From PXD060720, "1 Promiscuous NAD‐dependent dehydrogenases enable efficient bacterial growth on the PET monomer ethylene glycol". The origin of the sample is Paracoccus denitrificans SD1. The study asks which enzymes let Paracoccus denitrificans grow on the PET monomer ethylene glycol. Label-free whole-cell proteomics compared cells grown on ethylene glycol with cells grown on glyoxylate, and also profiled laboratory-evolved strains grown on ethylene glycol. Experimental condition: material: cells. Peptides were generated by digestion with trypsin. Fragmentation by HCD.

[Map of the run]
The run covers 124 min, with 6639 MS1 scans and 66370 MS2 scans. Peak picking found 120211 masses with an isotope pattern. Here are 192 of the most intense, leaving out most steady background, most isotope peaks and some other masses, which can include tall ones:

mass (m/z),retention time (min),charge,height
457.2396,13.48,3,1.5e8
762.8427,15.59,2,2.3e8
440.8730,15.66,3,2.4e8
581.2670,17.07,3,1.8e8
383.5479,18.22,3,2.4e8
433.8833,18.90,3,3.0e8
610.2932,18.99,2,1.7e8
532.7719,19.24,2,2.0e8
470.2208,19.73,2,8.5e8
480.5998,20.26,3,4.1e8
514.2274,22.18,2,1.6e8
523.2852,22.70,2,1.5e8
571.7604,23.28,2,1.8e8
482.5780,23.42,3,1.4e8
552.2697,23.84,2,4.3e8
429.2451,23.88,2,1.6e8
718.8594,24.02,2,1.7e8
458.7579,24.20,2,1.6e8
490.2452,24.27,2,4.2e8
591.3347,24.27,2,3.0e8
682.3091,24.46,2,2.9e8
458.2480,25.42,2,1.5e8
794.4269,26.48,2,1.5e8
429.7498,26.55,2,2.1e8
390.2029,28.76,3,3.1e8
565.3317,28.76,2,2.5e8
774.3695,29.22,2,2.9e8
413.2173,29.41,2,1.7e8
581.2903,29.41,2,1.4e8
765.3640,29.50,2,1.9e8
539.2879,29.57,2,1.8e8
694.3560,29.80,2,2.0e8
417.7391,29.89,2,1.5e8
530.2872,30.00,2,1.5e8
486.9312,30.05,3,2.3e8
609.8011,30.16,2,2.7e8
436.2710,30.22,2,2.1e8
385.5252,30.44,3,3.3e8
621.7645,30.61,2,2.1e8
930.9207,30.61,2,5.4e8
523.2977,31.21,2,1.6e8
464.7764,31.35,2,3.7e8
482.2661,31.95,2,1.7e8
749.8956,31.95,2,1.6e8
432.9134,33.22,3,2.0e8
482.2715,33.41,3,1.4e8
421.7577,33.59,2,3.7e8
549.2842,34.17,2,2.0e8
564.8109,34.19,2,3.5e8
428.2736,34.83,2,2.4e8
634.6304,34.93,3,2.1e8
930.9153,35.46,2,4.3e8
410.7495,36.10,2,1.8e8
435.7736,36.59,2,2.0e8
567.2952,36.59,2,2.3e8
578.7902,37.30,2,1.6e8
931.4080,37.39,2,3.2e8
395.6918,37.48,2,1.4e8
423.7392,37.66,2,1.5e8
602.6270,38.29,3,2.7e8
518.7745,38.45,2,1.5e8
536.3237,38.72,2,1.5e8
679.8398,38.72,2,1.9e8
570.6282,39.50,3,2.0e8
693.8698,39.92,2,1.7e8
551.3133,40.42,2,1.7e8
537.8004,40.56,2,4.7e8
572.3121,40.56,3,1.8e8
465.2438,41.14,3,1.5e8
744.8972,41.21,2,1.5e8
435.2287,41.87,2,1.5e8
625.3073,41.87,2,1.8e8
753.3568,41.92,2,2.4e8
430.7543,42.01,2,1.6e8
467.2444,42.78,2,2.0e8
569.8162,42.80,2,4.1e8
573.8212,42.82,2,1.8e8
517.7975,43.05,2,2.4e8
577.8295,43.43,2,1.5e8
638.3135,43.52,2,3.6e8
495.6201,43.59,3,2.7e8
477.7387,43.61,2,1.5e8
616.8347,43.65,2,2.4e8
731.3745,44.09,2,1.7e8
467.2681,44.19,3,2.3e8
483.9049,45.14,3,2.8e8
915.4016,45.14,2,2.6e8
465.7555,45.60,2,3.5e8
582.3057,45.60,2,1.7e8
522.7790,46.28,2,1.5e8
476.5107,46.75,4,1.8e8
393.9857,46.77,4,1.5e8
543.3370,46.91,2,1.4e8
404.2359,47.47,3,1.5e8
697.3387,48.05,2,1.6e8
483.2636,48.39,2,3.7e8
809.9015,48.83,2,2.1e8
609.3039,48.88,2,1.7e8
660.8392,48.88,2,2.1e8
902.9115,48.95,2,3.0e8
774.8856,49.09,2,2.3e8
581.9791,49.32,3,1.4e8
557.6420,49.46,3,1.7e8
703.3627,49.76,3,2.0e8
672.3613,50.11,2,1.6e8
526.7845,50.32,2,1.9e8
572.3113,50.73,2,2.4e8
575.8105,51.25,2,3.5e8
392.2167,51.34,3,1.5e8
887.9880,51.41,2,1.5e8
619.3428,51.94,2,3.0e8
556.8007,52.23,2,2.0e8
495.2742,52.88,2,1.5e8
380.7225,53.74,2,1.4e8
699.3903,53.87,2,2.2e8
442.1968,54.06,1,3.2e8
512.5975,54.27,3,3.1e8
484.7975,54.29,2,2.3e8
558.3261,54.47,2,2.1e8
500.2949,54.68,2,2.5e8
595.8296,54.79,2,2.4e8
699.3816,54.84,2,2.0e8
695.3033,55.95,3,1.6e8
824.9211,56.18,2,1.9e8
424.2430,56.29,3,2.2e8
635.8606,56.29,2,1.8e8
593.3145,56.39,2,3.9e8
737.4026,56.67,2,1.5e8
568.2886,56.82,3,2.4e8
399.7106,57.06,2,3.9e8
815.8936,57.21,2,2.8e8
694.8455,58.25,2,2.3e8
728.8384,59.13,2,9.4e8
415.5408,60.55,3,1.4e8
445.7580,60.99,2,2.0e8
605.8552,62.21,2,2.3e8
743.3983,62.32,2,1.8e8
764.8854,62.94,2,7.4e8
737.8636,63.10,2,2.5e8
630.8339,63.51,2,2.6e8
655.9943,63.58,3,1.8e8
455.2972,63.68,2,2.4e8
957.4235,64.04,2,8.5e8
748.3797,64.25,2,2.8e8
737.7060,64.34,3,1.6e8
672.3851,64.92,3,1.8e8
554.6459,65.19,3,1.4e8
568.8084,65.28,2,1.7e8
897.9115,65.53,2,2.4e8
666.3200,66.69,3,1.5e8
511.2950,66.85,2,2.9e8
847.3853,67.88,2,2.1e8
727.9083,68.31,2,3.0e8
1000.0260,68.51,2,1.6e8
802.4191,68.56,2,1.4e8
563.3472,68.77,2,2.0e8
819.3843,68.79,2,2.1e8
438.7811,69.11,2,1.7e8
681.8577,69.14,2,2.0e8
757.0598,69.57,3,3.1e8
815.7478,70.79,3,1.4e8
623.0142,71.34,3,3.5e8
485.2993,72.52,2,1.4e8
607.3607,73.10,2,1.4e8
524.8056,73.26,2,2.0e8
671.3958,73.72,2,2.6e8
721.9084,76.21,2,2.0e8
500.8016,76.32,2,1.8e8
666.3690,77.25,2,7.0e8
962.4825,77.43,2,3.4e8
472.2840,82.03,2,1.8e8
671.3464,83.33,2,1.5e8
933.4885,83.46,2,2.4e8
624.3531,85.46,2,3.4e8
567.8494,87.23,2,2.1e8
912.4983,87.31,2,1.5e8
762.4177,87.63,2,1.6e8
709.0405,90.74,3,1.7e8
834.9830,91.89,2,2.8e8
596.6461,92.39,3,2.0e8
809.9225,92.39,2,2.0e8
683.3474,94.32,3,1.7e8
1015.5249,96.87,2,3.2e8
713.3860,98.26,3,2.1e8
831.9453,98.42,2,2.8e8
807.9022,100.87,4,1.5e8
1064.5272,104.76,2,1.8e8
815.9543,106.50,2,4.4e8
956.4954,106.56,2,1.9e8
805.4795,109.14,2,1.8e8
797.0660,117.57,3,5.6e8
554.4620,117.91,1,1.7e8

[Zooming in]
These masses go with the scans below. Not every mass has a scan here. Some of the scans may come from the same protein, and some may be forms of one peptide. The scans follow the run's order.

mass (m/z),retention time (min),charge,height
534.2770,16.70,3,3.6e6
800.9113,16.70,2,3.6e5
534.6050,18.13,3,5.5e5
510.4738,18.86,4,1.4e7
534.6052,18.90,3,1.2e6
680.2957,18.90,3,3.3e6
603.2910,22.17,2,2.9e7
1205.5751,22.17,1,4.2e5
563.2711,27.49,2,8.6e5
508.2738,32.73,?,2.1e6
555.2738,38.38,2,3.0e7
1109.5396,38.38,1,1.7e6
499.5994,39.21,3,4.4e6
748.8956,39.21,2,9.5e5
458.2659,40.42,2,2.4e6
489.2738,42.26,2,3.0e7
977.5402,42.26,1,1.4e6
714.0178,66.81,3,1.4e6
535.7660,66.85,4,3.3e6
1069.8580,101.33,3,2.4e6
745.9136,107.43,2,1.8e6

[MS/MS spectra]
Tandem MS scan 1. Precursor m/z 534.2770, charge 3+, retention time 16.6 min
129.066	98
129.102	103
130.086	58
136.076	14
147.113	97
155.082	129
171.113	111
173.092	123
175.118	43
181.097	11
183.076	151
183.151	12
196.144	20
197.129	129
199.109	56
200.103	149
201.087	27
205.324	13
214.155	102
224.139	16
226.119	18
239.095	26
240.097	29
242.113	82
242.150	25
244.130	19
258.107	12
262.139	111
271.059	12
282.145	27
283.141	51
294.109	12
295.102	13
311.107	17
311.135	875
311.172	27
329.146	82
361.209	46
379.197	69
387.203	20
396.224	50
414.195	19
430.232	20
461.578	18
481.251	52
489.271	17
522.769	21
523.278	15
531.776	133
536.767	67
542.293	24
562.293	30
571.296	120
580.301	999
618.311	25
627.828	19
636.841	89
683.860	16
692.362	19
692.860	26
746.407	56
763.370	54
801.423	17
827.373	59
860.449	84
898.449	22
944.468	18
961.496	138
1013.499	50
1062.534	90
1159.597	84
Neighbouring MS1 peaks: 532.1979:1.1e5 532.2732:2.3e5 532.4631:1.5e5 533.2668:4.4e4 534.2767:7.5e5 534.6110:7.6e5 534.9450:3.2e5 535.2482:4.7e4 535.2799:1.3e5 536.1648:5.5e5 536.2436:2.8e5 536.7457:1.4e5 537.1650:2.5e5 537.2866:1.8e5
Fragment ions: 147.11 [y1], 262.14 [y2], 361.21 [y3], 489.27 [y4], 618.31 [y5], 746.41 [y6], 860.45 [y7], 961.50 [y8], 481.25 [y8(2+)], 1062.53 [y9], 531.78 [y9(2+)], 1159.60 [y10], 580.30 [y10(2+)], 636.84 [y11(2+)], 201.09 [b2], 329.15 [b3], 129.10 [y1-H2O], 130.09 [y1-NH3], 244.13 [y2-H2O], 944.47 [y8-NH3], 522.77 [y9-H2O(2+)], 571.30 [y10-H2O(2+)], 692.36 [y12-NH3(2+)], 183.08 [b2-H2O], 311.14 [b3-H2O], 173.09 [a2], 171.11 [internal-PT-CO], 181.10 [internal-PT-H2O], 199.11 [internal-PT], 200.10 [internal-AQ], 214.16 [internal-QI-CO], 240.10 [internal-EQ-H2O], 242.15 [internal-QI], 258.11 [internal-EQ], 414.20 [internal-PTTN], 542.29 [internal-PTTNK], 692.86 [y12-NH3(2+) iso1]
ID: EAQIPTTNKEQVDK (confidence 0.99)

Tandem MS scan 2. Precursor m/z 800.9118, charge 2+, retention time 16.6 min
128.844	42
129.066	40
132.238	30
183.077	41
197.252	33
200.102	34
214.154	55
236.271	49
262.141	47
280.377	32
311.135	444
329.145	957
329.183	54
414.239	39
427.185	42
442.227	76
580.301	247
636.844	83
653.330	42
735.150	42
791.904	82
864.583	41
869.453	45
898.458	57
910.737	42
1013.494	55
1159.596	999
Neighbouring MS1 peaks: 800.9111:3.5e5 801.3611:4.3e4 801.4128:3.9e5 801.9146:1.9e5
The same neutral mass as scan 1, at another charge and at about the same time. The peaks in common include that scan's b3, y2, y10, y10(2+) and y11(2+).
Fragment ions: 262.14 [y2], 1159.60 [y10], 580.30 [y10(2+)], 636.84 [y11(2+)], 329.15 [b3], 442.23 [b4], 183.08 [b2-H2O], 311.14 [b3-H2O], 791.90 [parent-H2O(2+)], 200.10 [internal-AQ]
ID: EAQIPTTNKEQVDK (confidence 0.60)

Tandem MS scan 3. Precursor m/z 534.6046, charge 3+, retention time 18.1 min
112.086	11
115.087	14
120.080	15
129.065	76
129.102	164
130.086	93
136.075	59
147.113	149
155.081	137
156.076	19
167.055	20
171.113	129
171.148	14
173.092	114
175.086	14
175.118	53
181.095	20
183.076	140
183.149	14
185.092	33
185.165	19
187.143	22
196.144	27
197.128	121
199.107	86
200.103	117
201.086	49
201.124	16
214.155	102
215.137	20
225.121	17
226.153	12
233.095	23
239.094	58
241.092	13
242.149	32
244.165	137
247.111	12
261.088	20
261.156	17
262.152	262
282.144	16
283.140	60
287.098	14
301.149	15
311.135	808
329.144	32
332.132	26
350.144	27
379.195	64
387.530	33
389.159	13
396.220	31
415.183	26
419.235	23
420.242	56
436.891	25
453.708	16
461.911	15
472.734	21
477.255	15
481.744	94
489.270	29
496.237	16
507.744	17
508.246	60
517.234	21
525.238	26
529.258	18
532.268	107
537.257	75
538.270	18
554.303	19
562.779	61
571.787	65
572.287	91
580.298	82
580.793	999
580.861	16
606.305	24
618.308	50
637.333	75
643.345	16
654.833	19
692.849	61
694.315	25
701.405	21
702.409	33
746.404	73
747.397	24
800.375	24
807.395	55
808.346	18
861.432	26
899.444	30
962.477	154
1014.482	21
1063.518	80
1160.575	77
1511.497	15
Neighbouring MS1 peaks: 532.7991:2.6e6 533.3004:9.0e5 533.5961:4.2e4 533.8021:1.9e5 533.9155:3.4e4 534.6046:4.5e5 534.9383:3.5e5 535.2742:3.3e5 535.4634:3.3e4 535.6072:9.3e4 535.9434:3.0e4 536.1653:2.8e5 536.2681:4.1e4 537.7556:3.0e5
Against scan 1, this peptide measures about 0.98 Da heavier. Shared peaks include scan 1's b2, b3, y1, y4, y5 and y6. Moved by the same mass, divided by the ion's charge: scan 1's y7 to 861.43, y8 to 962.48, y8(2+) to 481.74, y9 to 1063.52, y9(2+) to 532.27.
Fragment ions: 147.11 [y1], 489.27 [y4], 618.31 [y5], 746.40 [y6], 861.43 [y7], 962.48 [y8], 481.74 [y8(2+)], 1063.52 [y9], 532.27 [y9(2+)], 1160.58 [y10], 580.79 [y10(2+)], 637.33 [y11(2+)], 201.09 [b2], 329.14 [b3], 129.10 [y1-H2O], 130.09 [y1-NH3], 472.73 [y8-H2O(2+)], 571.79 [y10-H2O(2+)], 572.29 [y10-NH3(2+)], 692.85 [y12-NH3(2+)], 183.08 [b2-H2O], 311.14 [b3-H2O], 173.09 [a2], 301.15 [a3], 171.11 [internal-PT-CO], 199.11 [internal-PT], 200.10 [internal-AQ], 214.16 [internal-QI-CO], 242.15 [internal-QI], 415.18 [internal-PTTN[+0.9840]]
ID: EAQIPTTN[+0.9840]KEQVDK (confidence 0.99)

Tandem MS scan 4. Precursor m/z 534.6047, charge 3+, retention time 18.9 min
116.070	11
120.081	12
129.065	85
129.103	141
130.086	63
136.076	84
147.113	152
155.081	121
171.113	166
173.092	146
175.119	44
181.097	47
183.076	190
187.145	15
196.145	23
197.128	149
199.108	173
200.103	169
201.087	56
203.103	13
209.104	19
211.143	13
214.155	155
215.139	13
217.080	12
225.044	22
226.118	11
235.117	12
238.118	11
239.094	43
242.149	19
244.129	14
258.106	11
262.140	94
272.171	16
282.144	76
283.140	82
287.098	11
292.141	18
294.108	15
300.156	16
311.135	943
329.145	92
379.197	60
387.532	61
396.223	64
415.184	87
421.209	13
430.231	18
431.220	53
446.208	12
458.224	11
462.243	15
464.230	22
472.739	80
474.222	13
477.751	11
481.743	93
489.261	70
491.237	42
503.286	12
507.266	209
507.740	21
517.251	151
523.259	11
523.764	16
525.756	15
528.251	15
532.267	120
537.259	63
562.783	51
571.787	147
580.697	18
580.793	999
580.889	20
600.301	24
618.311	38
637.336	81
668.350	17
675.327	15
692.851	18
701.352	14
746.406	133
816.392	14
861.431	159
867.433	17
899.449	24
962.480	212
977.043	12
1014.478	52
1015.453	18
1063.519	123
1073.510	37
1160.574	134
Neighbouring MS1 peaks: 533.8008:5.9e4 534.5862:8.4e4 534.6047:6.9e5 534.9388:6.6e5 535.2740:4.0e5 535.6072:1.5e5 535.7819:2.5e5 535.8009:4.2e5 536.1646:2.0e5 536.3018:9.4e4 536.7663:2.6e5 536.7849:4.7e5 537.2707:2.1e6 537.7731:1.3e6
Same precursor as scan 3. Recurring here: that scan's y7, y8, y8(2+), y9, y9(2+), y10, y10(2+) and y11(2+).
Fragment ions: 147.11 [y1], 262.14 [y2], 489.26 [y4], 618.31 [y5], 746.41 [y6], 861.43 [y7], 431.22 [y7(2+)], 962.48 [y8], 481.74 [y8(2+)], 1063.52 [y9], 532.27 [y9(2+)], 1160.57 [y10], 580.79 [y10(2+)], 637.34 [y11(2+)], 201.09 [b2], 329.15 [b3], 129.10 [y1-H2O], 130.09 [y1-NH3], 244.13 [y2-H2O], 600.30 [y5-H2O], 472.74 [y8-H2O(2+)], 523.26 [y9-H2O(2+)], 571.79 [y10-H2O(2+)], 692.85 [y12-NH3(2+)], 183.08 [b2-H2O], 311.14 [b3-H2O], 173.09 [a2], 171.11 [internal-PT-CO], 181.10 [internal-PT-H2O], 199.11 [internal-PT], 200.10 [internal-AQ], 203.10 [internal-TT], 211.14 [internal-IP], 214.16 [internal-QI-CO], 217.08 [internal-TN[+0.9840]], 242.15 [internal-QI], 282.14 [internal-PTT-H2O], 300.16 [internal-PTT], 415.18 [internal-PTTN[+0.9840]], 474.22 [internal-TN[+0.9840]KE]
ID: EAQIPTTN[+0.9840]KEQVDK (confidence 0.99)

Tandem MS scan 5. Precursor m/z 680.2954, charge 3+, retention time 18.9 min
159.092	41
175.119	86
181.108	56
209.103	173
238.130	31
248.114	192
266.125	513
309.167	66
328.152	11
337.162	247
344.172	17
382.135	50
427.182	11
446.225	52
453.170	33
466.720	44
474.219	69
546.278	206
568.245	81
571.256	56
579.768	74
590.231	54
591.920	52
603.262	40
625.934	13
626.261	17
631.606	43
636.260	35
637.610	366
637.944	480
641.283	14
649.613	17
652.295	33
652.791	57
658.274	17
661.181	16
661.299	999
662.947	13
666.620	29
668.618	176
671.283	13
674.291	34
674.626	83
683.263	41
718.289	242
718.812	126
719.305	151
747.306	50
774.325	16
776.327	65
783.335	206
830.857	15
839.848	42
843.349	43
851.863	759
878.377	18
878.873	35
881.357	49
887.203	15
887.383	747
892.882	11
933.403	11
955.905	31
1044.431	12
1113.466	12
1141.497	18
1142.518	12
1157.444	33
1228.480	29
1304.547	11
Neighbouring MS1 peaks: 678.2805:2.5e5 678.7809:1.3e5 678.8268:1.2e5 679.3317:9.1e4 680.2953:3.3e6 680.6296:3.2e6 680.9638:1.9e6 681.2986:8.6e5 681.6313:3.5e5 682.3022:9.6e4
Fragment ions: 175.12 [y1], 546.28 [y4], 661.30 [y5], 776.33 [y6], 466.72 [y7(2+)], 579.77 [y9(2+)], 718.81 [y11(2+)], 783.34 [y12(2+)], 851.86 [y13(2+)], 887.38 [y14(2+)], 591.92 [y14(3+)], 955.91 [y15(2+)], 637.61 [y15(3+)], 266.13 [b3], 337.16 [b4], 474.22 [b5], 603.26 [b6], 718.29 [b7], 881.36 [b8], 747.31 [b13(2+)], 839.85 [b15(2+)], 344.17 [y2-NH3], 1141.50 [y9-NH3], 571.26 [y9-NH3(2+)], 652.30 [y10-H2O(2+)], 652.79 [y10-NH3(2+)], 843.35 [y13-NH3(2+)], 878.38 [y14-H2O(2+)], 878.87 [y14-NH3(2+)], 248.11 [b3-H2O], 238.13 [a3], 309.17 [a4], 446.23 [a5], 674.29 [parent-H2O(3+)], 674.63 [parent-NH3(3+)], 181.11 [internal-AH-CO], 209.10 [internal-AH], 382.14 [internal-HED], 453.17 [internal-AHED], 159.09 [imm W], 637.94 [y15(3+) iso1]
ID: GAHAHEDYPERDDANWR (confidence 0.99)

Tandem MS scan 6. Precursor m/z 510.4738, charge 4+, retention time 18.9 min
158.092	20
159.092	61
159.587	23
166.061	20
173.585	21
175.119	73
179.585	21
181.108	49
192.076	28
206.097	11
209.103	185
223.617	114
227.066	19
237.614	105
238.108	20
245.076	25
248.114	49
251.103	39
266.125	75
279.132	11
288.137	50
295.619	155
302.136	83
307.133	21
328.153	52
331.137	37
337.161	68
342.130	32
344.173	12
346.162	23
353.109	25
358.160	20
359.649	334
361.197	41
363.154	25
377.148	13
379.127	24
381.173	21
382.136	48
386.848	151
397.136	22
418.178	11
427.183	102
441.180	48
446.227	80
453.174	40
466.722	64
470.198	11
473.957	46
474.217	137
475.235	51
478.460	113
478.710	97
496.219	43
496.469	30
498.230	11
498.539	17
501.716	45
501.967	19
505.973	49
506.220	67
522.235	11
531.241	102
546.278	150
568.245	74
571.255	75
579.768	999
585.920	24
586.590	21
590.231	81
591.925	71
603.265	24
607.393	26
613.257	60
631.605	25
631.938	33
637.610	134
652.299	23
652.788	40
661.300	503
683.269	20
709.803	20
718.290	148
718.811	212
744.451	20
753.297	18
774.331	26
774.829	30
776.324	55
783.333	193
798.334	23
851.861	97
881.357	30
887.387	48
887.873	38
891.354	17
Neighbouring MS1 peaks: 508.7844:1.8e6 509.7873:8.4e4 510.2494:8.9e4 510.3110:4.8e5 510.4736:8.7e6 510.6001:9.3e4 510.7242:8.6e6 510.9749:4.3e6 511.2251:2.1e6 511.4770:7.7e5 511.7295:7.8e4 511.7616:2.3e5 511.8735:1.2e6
Same neutral mass as scan 5, at another charge and at about the same time. Recurring here: that scan's y7(2+), y9(2+), y11(2+), y12(2+), y13(2+), y14(2+), y14(3+) and y15(3+).
Fragment ions: 175.12 [y1], 361.20 [y2], 475.24 [y3], 546.28 [y4], 661.30 [y5], 776.32 [y6], 466.72 [y7(2+)], 531.24 [y8(2+)], 579.77 [y9(2+)], 386.85 [y9(3+)], 718.81 [y11(2+)], 783.33 [y12(2+)], 851.86 [y13(2+)], 568.25 [y13(3+)], 887.39 [y14(2+)], 591.93 [y14(3+)], 637.61 [y15(3+)], 478.46 [y15(4+)], 496.22 [y16(4+)], 266.13 [b3], 337.16 [b4], 474.22 [b5], 237.61 [b5(2+)], 603.27 [b6], 302.14 [b6(2+)], 718.29 [b7], 359.65 [b7(2+)], 881.36 [b8], 441.18 [b8(2+)], 498.54 [b13(3+)], 158.09 [y1-NH3], 344.17 [y2-NH3], 522.24 [y8-H2O(2+)], 571.26 [y9-NH3(2+)], 652.30 [y10-H2O(2+)], 652.79 [y10-NH3(2+)], 709.80 [y11-H2O(2+)], 774.33 [y12-H2O(2+)], 248.11 [b3-H2O], 446.23 [a5], 505.97 [parent-H2O(4+)], 506.22 [parent-NH3(4+)], 181.11 [internal-AH-CO], 209.10 [internal-AH], 227.07 [internal-ED-H2O], 245.08 [internal-ED], 346.16 [internal-HAH], 382.14 [internal-HED], 453.17 [internal-AHED], 498.23 [internal-PERD], 613.26 [internal-PERDD], 159.09 [imm W], 478.71 [y15(4+) iso1], 496.47 [y16(4+) iso1], 774.83 [y12-H2O(2+) iso1]
ID: GAHAHEDYPERDDANWR (confidence 0.99)

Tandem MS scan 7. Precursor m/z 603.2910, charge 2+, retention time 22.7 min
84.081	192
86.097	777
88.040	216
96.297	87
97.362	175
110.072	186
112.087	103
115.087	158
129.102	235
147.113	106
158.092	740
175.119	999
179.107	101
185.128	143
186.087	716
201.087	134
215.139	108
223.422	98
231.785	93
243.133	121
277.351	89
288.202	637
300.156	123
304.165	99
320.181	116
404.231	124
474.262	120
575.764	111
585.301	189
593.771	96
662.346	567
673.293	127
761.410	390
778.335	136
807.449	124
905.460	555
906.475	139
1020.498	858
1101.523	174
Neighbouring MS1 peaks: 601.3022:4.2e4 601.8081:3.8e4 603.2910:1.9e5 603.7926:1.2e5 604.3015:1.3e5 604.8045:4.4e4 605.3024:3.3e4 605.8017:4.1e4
Fragment ions: 175.12 [y1], 288.20 [y2], 474.26 [y4], 662.35 [y6], 761.41 [y7], 905.46 [y9], 1020.50 [y10], 186.09 [b2], 158.09 [a2], 300.16 [internal-ADL], 86.10 [imm L/I], 88.04 [imm D], 112.09 [imm R-NH3]
ID: NADGSVSTADLR (confidence 0.99)

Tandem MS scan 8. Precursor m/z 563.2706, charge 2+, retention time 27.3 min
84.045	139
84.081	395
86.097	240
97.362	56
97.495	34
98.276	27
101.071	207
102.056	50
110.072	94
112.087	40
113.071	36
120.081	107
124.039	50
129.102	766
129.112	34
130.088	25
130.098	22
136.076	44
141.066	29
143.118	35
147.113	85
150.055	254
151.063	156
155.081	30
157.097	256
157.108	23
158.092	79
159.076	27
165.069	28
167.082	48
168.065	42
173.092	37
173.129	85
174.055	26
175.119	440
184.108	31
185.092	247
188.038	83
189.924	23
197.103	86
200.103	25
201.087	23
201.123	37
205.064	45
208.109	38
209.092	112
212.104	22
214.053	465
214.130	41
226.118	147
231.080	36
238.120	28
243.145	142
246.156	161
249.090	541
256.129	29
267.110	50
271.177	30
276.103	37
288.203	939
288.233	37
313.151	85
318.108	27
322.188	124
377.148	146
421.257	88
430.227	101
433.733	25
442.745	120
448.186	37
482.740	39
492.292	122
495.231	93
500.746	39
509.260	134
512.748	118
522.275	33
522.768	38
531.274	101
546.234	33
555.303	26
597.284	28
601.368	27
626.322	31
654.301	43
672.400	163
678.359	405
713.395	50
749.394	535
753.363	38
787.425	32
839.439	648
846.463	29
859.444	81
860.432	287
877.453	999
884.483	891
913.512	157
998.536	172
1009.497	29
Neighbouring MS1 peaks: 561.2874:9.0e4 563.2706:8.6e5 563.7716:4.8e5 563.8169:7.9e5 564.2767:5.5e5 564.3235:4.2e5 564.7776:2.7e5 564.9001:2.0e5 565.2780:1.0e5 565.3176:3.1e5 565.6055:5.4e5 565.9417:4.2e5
Fragment ions: 175.12 [y1], 322.19 [y2], 421.26 [y3], 492.29 [y4], 678.36 [y6], 749.39 [y7], 877.45 [y8], 512.75 [y9(2+)], 249.09 [b2], 377.15 [b3], 448.19 [b4], 157.11 [y1-H2O], 158.09 [y1-NH3], 859.44 [y8-H2O], 860.43 [y8-NH3], 430.23 [y8-H2O(2+)], 185.09 [b2-CH4SO], 231.08 [b2-H2O], 313.15 [b3-CH4SO], 531.27 [parent-CH4SO(2+)], 84.05 [imm Q-NH3], 101.07 [imm Q], 112.09 [imm R-NH3], 120.08 [imm F], 129.11 [imm R]
ID: TM[+15.9949]QADAAVFR (confidence 0.99)

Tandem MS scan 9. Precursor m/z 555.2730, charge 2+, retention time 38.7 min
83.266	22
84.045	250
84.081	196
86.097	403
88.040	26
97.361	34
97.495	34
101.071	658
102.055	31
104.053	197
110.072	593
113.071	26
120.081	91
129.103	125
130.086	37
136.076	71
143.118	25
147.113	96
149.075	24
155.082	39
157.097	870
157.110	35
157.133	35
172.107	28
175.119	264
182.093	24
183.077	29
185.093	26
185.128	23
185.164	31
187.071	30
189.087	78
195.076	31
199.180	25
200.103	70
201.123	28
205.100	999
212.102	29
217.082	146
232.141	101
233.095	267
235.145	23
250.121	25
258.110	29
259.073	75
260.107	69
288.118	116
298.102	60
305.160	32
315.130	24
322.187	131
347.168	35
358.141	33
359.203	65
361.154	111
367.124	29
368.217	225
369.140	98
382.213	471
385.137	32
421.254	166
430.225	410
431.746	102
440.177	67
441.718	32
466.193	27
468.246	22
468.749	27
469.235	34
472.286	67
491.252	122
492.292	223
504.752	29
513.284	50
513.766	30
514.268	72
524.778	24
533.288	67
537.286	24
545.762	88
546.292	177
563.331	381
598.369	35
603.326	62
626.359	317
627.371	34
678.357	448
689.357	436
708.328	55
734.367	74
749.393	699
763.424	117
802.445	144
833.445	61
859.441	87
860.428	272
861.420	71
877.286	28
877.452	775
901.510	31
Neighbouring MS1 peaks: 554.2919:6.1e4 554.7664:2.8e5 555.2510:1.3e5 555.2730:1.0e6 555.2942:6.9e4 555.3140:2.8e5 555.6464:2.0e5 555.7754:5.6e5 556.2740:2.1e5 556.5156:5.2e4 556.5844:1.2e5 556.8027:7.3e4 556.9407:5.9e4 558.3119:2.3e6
Relative to scan 8, this peptide measures about 16.00 Da lighter. The peaks in common include scan 8's y1, y2, y3, y4, y6, y7 and y8. Moved by the same mass, divided by the ion's charge: that scan's b2 to 233.10, b3 to 361.15, y9(2+) to 504.75.
Fragment ions: 175.12 [y1], 322.19 [y2], 421.25 [y3], 492.29 [y4], 563.33 [y5], 678.36 [y6], 749.39 [y7], 877.45 [y8], 504.75 [y9(2+)], 233.10 [b2], 361.15 [b3], 157.11 [y1-H2O], 305.16 [y2-NH3], 859.44 [y8-H2O], 860.43 [y8-NH3], 430.23 [y8-H2O(2+)], 205.10 [a2], 172.11 [internal-QA-CO], 187.07 [internal-AD], 200.10 [internal-QA], 258.11 [internal-ADA], 260.11 [internal-MQ], 315.13 [internal-QAD], 84.05 [imm Q-NH3], 88.04 [imm D], 101.07 [imm Q], 104.05 [imm M], 120.08 [imm F]
ID: TMQADAAVFR (confidence 0.99)
Another precursor seems to contribute: RLENLHVLPTSQTR (3+), giving 626.36 [b5], 689.36 [y6], 763.42 [b6], 802.45 [y7], 901.51 [y8]

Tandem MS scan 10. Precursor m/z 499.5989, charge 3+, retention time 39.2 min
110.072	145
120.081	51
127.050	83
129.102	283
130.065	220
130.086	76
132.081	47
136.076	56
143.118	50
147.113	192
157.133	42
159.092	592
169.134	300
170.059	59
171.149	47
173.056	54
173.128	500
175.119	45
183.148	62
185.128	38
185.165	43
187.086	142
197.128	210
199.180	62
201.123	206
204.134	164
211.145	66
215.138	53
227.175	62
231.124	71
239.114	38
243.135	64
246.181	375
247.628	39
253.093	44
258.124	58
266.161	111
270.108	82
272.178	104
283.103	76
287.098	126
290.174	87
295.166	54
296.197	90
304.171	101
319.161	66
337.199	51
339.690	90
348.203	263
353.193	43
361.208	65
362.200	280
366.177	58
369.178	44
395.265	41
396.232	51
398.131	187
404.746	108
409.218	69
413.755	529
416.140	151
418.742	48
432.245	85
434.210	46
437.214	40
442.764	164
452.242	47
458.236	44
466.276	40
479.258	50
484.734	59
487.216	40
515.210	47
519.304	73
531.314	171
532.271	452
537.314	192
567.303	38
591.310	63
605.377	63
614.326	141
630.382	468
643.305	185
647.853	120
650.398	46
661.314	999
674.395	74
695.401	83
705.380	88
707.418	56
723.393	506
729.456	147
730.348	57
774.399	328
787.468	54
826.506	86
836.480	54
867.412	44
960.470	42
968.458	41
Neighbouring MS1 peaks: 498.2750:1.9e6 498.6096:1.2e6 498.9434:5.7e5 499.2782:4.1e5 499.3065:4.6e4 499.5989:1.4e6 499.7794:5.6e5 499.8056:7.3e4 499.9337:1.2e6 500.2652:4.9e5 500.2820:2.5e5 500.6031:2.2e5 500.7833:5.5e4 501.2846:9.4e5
Fragment ions: 147.11 [y1], 246.18 [y2], 361.21 [y3], 532.27 [y5], 661.31 [y6], 774.40 [y7], 960.47 [y8], 266.16 [b2], 353.19 [b3], 466.28 [b4], 537.31 [b5], 723.39 [b6], 362.20 [b6(2+)], 836.48 [b7], 418.74 [b7(2+)], 129.10 [y1-H2O], 130.09 [y1-NH3], 258.12 [y5-NH3(2+)], 643.31 [y6-H2O], 519.30 [b5-H2O], 705.38 [b6-H2O], 695.40 [a6], 287.10 [internal-GND], 409.22 [internal-HSLA], 416.14 [internal-EGND], 458.24 [internal-SLAW], 110.07 [imm H], 159.09 [imm W]
ID: KHSLAWIEGNDVK (confidence 0.99)

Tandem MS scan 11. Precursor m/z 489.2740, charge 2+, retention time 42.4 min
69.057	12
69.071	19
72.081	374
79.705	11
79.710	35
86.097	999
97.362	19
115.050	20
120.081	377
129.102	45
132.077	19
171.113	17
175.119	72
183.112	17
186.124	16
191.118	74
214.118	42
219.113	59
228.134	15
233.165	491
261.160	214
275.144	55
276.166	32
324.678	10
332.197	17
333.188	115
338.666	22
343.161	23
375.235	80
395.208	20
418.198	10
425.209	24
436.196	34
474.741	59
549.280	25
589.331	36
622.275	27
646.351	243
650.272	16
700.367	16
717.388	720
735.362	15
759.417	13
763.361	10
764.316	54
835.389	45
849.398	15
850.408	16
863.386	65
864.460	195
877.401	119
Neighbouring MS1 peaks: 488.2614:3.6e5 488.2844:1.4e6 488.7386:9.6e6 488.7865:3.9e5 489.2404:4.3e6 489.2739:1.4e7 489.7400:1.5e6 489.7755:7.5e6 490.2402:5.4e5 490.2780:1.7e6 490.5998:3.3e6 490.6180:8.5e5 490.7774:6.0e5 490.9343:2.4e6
Fragment ions: 175.12 [y1], 276.17 [y2], 375.24 [y3], 589.33 [y5], 646.35 [y6], 717.39 [y7], 864.46 [y8], 261.16 [b2], 332.20 [b3], 700.37 [y7-NH3], 233.17 [a2], 191.12 [internal-FA-CO], 219.11 [internal-FA], 228.13 [internal-AGV], 343.16 [internal-AGVD], 72.08 [imm V], 86.10 [imm L/I], 120.08 [imm F]
ID: IFAGVDVTR (confidence 0.99)

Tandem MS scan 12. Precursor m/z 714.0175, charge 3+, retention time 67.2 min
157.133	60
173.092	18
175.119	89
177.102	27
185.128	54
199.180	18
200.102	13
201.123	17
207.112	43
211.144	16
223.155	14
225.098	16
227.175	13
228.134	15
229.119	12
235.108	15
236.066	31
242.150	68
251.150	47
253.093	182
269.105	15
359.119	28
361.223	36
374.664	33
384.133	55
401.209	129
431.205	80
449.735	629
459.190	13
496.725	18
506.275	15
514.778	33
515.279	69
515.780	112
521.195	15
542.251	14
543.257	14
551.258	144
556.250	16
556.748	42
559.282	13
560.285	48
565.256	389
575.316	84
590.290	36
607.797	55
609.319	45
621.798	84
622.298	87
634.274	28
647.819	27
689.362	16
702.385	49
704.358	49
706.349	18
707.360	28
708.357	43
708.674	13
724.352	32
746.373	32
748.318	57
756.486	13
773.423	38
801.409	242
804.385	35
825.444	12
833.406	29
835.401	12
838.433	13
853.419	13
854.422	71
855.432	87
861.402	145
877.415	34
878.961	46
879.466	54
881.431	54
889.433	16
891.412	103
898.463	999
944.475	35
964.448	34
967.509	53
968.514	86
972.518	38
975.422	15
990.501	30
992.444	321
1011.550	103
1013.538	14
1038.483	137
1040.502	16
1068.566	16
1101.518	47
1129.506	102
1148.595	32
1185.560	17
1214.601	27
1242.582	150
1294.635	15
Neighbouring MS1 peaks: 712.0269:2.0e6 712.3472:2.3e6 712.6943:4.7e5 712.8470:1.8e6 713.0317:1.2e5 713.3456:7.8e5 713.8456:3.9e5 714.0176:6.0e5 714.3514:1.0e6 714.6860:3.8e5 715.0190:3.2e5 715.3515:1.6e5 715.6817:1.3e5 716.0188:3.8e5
Fragment ions: 175.12 [y1], 575.32 [y5], 704.36 [y6], 801.41 [y7], 401.21 [y7(2+)], 898.46 [y8], 449.74 [y8(2+)], 1011.55 [y9], 506.28 [y9(2+)], 1148.60 [y10], 878.96 [y15(2+)], 944.48 [y16(2+)], 253.09 [b2], 384.13 [b3], 521.20 [b4], 634.27 [b5], 748.32 [b6], 374.66 [b6(2+)], 861.40 [b7], 431.21 [b7(2+)], 992.44 [b8], 496.73 [b8(2+)], 1129.51 [b9], 565.26 [b9(2+)], 1242.58 [b10], 621.80 [b10(2+)], 881.43 [y8-NH3], 975.42 [b8-NH3], 556.25 [b9-H2O(2+)], 556.75 [b9-NH3(2+)], 225.10 [a2], 833.41 [a7], 964.45 [a8], 157.13 [internal-LA-CO], 185.13 [internal-LA], 201.12 [internal-SL], 211.14 [internal-LP], 223.16 [internal-HL-CO], 228.13 [internal-LN], 251.15 [internal-HL], 269.11 [internal-HM], 622.30 [b10(2+) iso1], 879.47 [y15(2+) iso1]
ID: DHMHLNLMHLPPESLAER (confidence 0.99)

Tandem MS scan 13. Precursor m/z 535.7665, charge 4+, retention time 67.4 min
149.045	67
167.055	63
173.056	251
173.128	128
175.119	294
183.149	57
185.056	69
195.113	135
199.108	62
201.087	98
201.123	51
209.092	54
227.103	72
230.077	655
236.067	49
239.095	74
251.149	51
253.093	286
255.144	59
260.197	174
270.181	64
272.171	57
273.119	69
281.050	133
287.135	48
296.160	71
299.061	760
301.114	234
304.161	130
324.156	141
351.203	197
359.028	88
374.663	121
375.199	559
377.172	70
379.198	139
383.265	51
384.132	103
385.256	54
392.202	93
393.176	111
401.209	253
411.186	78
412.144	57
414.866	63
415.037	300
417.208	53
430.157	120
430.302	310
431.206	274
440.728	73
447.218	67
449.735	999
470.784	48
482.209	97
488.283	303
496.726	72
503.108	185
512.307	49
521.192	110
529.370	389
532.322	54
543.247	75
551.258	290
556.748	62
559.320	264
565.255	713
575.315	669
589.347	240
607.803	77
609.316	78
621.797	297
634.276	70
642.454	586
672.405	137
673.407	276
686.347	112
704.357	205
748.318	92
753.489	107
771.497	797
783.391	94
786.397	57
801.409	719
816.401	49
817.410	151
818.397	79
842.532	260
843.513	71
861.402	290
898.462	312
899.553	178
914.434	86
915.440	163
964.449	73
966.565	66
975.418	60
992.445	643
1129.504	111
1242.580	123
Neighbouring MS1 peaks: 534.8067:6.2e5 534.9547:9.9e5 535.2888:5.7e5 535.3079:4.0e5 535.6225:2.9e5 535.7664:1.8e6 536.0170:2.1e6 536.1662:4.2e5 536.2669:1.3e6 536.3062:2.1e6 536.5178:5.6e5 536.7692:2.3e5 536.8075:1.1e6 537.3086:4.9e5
Same neutral mass as scan 12, in a different charge state and at about the same time. The peaks in common include that scan's b10(2+), y1, y5, y6, y7, y7(2+), y8 and y8(2+).
Fragment ions: 175.12 [y1], 304.16 [y2], 375.20 [y3], 488.28 [y4], 575.32 [y5], 704.36 [y6], 801.41 [y7], 401.21 [y7(2+)], 898.46 [y8], 449.74 [y8(2+)], 253.09 [b2], 384.13 [b3], 521.19 [b4], 634.28 [b5], 748.32 [b6], 374.66 [b6(2+)], 861.40 [b7], 431.21 [b7(2+)], 992.45 [b8], 496.73 [b8(2+)], 1129.50 [b9], 565.26 [b9(2+)], 377.17 [b9(3+)], 1242.58 [b10], 621.80 [b10(2+)], 414.87 [b10(3+)], 447.22 [b11(3+)], 287.14 [y2-NH3], 686.35 [y6-H2O], 392.20 [y7-H2O(2+)], 440.73 [y8-H2O(2+)], 975.42 [b8-NH3], 964.45 [a8], 173.13 [internal-SL-CO], 195.11 [internal-PP], 199.11 [internal-PE-CO], 201.09 [internal-AE], 201.12 [internal-SL], 209.09 [internal-PE-H2O], 227.10 [internal-PE], 251.15 [internal-HL], 324.16 [internal-PPE], 411.19 [internal-PPES]
ID: DHMHLNLMHLPPESLAER (confidence 0.99)
Another precursor seems to contribute: DGGAEIVGLLK (2+), giving 173.06 [b2], 230.08 [b3], 260.20 [y2], 301.11 [b4], 430.16 [b5], 430.30 [y4], 529.37 [y5], 642.45 [y6], 771.50 [y7], 842.53 [y8], 899.55 [y9]

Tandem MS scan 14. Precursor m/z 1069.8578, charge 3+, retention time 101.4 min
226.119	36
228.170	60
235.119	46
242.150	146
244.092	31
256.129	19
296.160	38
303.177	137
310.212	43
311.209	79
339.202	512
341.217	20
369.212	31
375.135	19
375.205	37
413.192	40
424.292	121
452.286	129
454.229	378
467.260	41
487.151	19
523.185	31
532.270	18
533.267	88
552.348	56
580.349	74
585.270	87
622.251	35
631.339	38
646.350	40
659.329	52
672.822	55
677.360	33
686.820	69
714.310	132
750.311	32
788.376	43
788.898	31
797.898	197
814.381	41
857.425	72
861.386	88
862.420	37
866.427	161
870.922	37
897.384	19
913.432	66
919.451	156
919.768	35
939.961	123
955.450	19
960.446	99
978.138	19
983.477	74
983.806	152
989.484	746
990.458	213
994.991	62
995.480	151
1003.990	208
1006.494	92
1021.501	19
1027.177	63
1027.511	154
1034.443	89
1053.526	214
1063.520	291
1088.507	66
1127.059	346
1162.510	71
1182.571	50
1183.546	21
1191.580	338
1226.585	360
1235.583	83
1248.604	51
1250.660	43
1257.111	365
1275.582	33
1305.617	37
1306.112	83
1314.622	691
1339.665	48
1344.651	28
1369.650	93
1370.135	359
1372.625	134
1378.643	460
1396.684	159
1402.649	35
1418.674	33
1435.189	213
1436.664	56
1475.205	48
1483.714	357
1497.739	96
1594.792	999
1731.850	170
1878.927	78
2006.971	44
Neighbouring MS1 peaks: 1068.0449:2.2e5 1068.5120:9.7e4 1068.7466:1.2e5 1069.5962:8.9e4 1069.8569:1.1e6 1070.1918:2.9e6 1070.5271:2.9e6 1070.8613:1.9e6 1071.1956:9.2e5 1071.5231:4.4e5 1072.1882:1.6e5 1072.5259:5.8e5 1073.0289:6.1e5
Fragment ions: 303.18 [y3], 533.27 [y5], 646.35 [y6], 1006.49 [y10], 1063.52 [y11], 1226.59 [y12], 1339.67 [y13], 1396.68 [y14], 1497.74 [y15], 1594.79 [y16], 797.90 [y16(2+)], 1731.85 [y17], 866.43 [y17(2+)], 1878.93 [y18], 939.96 [y18(2+)], 2006.97 [y19], 1003.99 [y19(2+)], 1053.53 [y20(2+)], 1127.06 [y21(2+)], 1191.58 [y22(2+)], 1257.11 [y23(2+)], 1314.62 [y24(2+)], 1378.64 [y25(2+)], 1435.19 [y26(2+)], 1483.71 [y27(2+)], 1027.18 [y28(3+)], 242.15 [b3], 339.20 [b4], 452.29 [b5], 580.35 [b6], 955.45 [b9], 788.90 [y16-H2O(2+)], 857.43 [y17-H2O(2+)], 994.99 [y19-H2O(2+)], 995.48 [y19-NH3(2+)], 1182.57 [y22-H2O(2+)], 1305.62 [y24-H2O(2+)], 1306.11 [y24-NH3(2+)], 1369.65 [y25-H2O(2+)], 1370.14 [y25-NH3(2+)], 1475.21 [y27-NH3(2+)], 677.36 [b7-H2O], 311.21 [a4], 424.29 [a5], 552.35 [a6], 235.12 [internal-HP], 244.09 [internal-QD], 256.13 [internal-PTG], 369.21 [internal-PTGI], 375.14 [internal-QDM], 375.21 [internal-FVQ], 413.19 [internal-QFH], 454.23 [internal-PLQD], 523.19 [internal-DMEF], 585.27 [internal-PLQDM], 714.31 [internal-PLQDME], 1027.51 [y28(3+) iso1]
ID: AGLPLQDMEFVQFHPTGIYGSGCLITEGAR (confidence 0.90)

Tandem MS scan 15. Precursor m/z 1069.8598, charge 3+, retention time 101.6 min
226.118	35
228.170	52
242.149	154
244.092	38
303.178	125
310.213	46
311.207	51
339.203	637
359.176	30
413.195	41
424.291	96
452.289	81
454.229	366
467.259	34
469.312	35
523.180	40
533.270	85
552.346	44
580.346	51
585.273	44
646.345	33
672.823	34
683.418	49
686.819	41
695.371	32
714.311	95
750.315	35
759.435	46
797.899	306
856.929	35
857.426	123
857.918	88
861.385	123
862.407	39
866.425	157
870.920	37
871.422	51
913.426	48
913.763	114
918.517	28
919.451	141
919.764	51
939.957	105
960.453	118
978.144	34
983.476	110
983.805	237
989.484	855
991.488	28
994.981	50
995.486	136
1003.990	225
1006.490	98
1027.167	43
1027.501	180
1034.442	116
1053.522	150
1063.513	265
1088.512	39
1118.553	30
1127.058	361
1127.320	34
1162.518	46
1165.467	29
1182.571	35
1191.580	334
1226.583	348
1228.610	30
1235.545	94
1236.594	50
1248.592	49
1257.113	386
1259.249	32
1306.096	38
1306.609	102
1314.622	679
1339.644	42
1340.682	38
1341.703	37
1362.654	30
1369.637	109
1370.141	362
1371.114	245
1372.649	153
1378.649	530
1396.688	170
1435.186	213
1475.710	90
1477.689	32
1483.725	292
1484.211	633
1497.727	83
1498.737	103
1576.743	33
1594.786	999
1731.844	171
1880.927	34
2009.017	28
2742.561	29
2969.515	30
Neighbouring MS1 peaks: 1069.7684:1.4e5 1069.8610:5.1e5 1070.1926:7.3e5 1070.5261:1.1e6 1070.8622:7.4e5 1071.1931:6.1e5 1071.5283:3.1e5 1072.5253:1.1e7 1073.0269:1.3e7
Same precursor as scan 14 and at about the same time. The peaks in common include that scan's y21(2+), y22(2+), y23(2+), y24(2+), y25(2+), y26(2+), y27(2+) and y28(3+).
Fragment ions: 303.18 [y3], 533.27 [y5], 646.35 [y6], 759.44 [y7], 919.45 [y9], 1006.49 [y10], 1063.51 [y11], 1226.58 [y12], 1339.64 [y13], 1396.69 [y14], 1497.73 [y15], 1594.79 [y16], 797.90 [y16(2+)], 1731.84 [y17], 866.43 [y17(2+)], 939.96 [y18(2+)], 1003.99 [y19(2+)], 1053.52 [y20(2+)], 1127.06 [y21(2+)], 1191.58 [y22(2+)], 1257.11 [y23(2+)], 1314.62 [y24(2+)], 1378.65 [y25(2+)], 1435.19 [y26(2+)], 1483.73 [y27(2+)], 1027.17 [y28(3+)], 242.15 [b3], 339.20 [b4], 452.29 [b5], 580.35 [b6], 695.37 [b7], 991.49 [b18(2+)], 989.48 [y10-NH3], 857.43 [y17-H2O(2+)], 857.92 [y17-NH3(2+)], 994.98 [y19-H2O(2+)], 995.49 [y19-NH3(2+)], 1118.55 [y21-NH3(2+)], 1182.57 [y22-H2O(2+)], 1248.59 [y23-NH3(2+)], 1306.10 [y24-NH3(2+)], 1369.64 [y25-H2O(2+)], 1370.14 [y25-NH3(2+)], 311.21 [a4], 424.29 [a5], 552.35 [a6], 244.09 [internal-QD], 413.20 [internal-QFH], 454.23 [internal-PLQD], 585.27 [internal-PLQDM], 714.31 [internal-PLQDME], 1306.61 [y24-NH3(2+) iso1], 1498.74 [y15 iso1]
ID: AGLPLQDMEFVQFHPTGIYGSGCLITEGAR (confidence 0.90)

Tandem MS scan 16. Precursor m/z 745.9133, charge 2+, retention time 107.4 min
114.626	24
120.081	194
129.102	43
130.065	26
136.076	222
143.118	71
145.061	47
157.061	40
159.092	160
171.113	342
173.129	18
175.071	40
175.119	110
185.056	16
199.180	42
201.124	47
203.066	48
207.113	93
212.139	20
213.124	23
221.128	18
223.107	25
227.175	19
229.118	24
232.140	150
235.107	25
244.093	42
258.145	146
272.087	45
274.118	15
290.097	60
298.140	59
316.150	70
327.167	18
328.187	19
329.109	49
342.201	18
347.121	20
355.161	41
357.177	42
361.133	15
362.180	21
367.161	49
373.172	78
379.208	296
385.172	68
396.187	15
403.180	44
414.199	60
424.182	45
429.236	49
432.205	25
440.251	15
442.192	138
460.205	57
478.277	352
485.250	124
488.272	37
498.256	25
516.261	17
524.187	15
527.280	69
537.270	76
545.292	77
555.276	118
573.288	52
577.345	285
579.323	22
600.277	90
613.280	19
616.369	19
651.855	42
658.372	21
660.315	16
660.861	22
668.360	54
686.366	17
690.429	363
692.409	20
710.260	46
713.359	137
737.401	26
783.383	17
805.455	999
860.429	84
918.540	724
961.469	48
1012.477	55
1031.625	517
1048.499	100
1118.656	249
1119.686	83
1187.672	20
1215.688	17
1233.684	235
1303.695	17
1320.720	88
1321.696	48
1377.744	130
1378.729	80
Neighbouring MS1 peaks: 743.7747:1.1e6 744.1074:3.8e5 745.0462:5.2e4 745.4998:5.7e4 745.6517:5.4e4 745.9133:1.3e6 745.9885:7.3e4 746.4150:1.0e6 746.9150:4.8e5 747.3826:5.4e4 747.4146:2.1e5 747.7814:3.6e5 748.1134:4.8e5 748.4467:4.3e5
Fragment ions: 175.12 [y1], 232.14 [y2], 379.21 [y3], 478.28 [y4], 577.35 [y5], 690.43 [y6], 805.46 [y7], 918.54 [y8], 1031.63 [y9], 1118.66 [y10], 1233.68 [y11], 1320.72 [y12], 660.86 [y12(2+)], 1377.74 [y13], 171.11 [b2], 258.15 [b3], 373.17 [b4], 460.21 [b5], 573.29 [b6], 686.37 [b7], 362.18 [y3-NH3], 1303.70 [y12-NH3], 651.86 [y12-H2O(2+)], 355.16 [b4-H2O], 442.19 [b5-H2O], 555.28 [b6-H2O], 668.36 [b7-H2O], 783.38 [b8-H2O], 143.12 [a2], 545.29 [a6], 737.40 [parent-NH3(2+)], 145.06 [internal-GS], 173.13 [internal-SL-CO], 175.07 [internal-SN[+0.9840]-CO], 185.06 [internal-SN[+0.9840]-H2O], 199.18 [internal-LI-CO], 201.12 [internal-SL], 203.07 [internal-SN[+0.9840]], 227.18 [internal-LI], 229.12 [internal-ID], 272.09 [internal-SN[+0.9840]S-H2O], 290.10 [internal-SN[+0.9840]S], 298.14 [internal-N[+0.9840]SL-H2O], 316.15 [internal-N[+0.9840]SL], 328.19 [internal-DLV], 342.20 [internal-LID], 347.12 [internal-GSN[+0.9840]S], 403.18 [internal-SN[+0.9840]SL], 429.24 [internal-N[+0.9840]SLI], 120.08 [imm F]
ID: LGSN[+0.9840]SLIDLVVFGR (confidence 0.99)

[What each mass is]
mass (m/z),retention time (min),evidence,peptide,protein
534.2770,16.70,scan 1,EAQIPTTNKEQVDK,sdhA
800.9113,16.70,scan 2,EAQIPTTNKEQVDK (uncertain),"sdhA, if the peptide is right"
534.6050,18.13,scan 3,EAQIPTTN[+0.9840]KEQVDK,sdhA
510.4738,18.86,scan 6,GAHAHEDYPERDDANWR,sdhA
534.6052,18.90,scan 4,EAQIPTTN[+0.9840]KEQVDK,sdhA
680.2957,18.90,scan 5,GAHAHEDYPERDDANWR,sdhA
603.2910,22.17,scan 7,NADGSVSTADLR,sdhA
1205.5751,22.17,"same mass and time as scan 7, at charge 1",NADGSVSTADLR,sdhA
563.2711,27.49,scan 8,TM[+15.9949]QADAAVFR,sdhA
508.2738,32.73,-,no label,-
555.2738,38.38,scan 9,TMQADAAVFR,sdhA
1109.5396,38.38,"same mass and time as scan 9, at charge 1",TMQADAAVFR,sdhA
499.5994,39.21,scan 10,KHSLAWIEGNDVK,sdhA
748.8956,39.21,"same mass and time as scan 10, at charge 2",KHSLAWIEGNDVK,sdhA
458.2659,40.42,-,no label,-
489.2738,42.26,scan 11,IFAGVDVTR,sdhA
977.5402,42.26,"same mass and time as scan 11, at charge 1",IFAGVDVTR,sdhA
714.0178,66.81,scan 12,DHMHLNLMHLPPESLAER,sdhA
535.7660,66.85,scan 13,DHMHLNLMHLPPESLAER,sdhA
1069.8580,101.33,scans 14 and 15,AGLPLQDMEFVQFHPTGIYGSGCLITEGAR,sdhA
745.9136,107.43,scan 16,LGSN[+0.9840]SLIDLVVFGR,sdhA

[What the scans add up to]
- Scans 1, 3, 4, 5, 6, 7, 8, 9, 10, 11, 12, 13, 14, 15 and 16: 9 peptides of Succinate dehydrogenase flavoprotein subunit (sdhA, Q59661). These scans cover residues 232-261, 311-328, 338-346, 402-415, 428-441, 451-462, 468-477 and 540-569 of its 600 residues. Scan 2 may belong here too.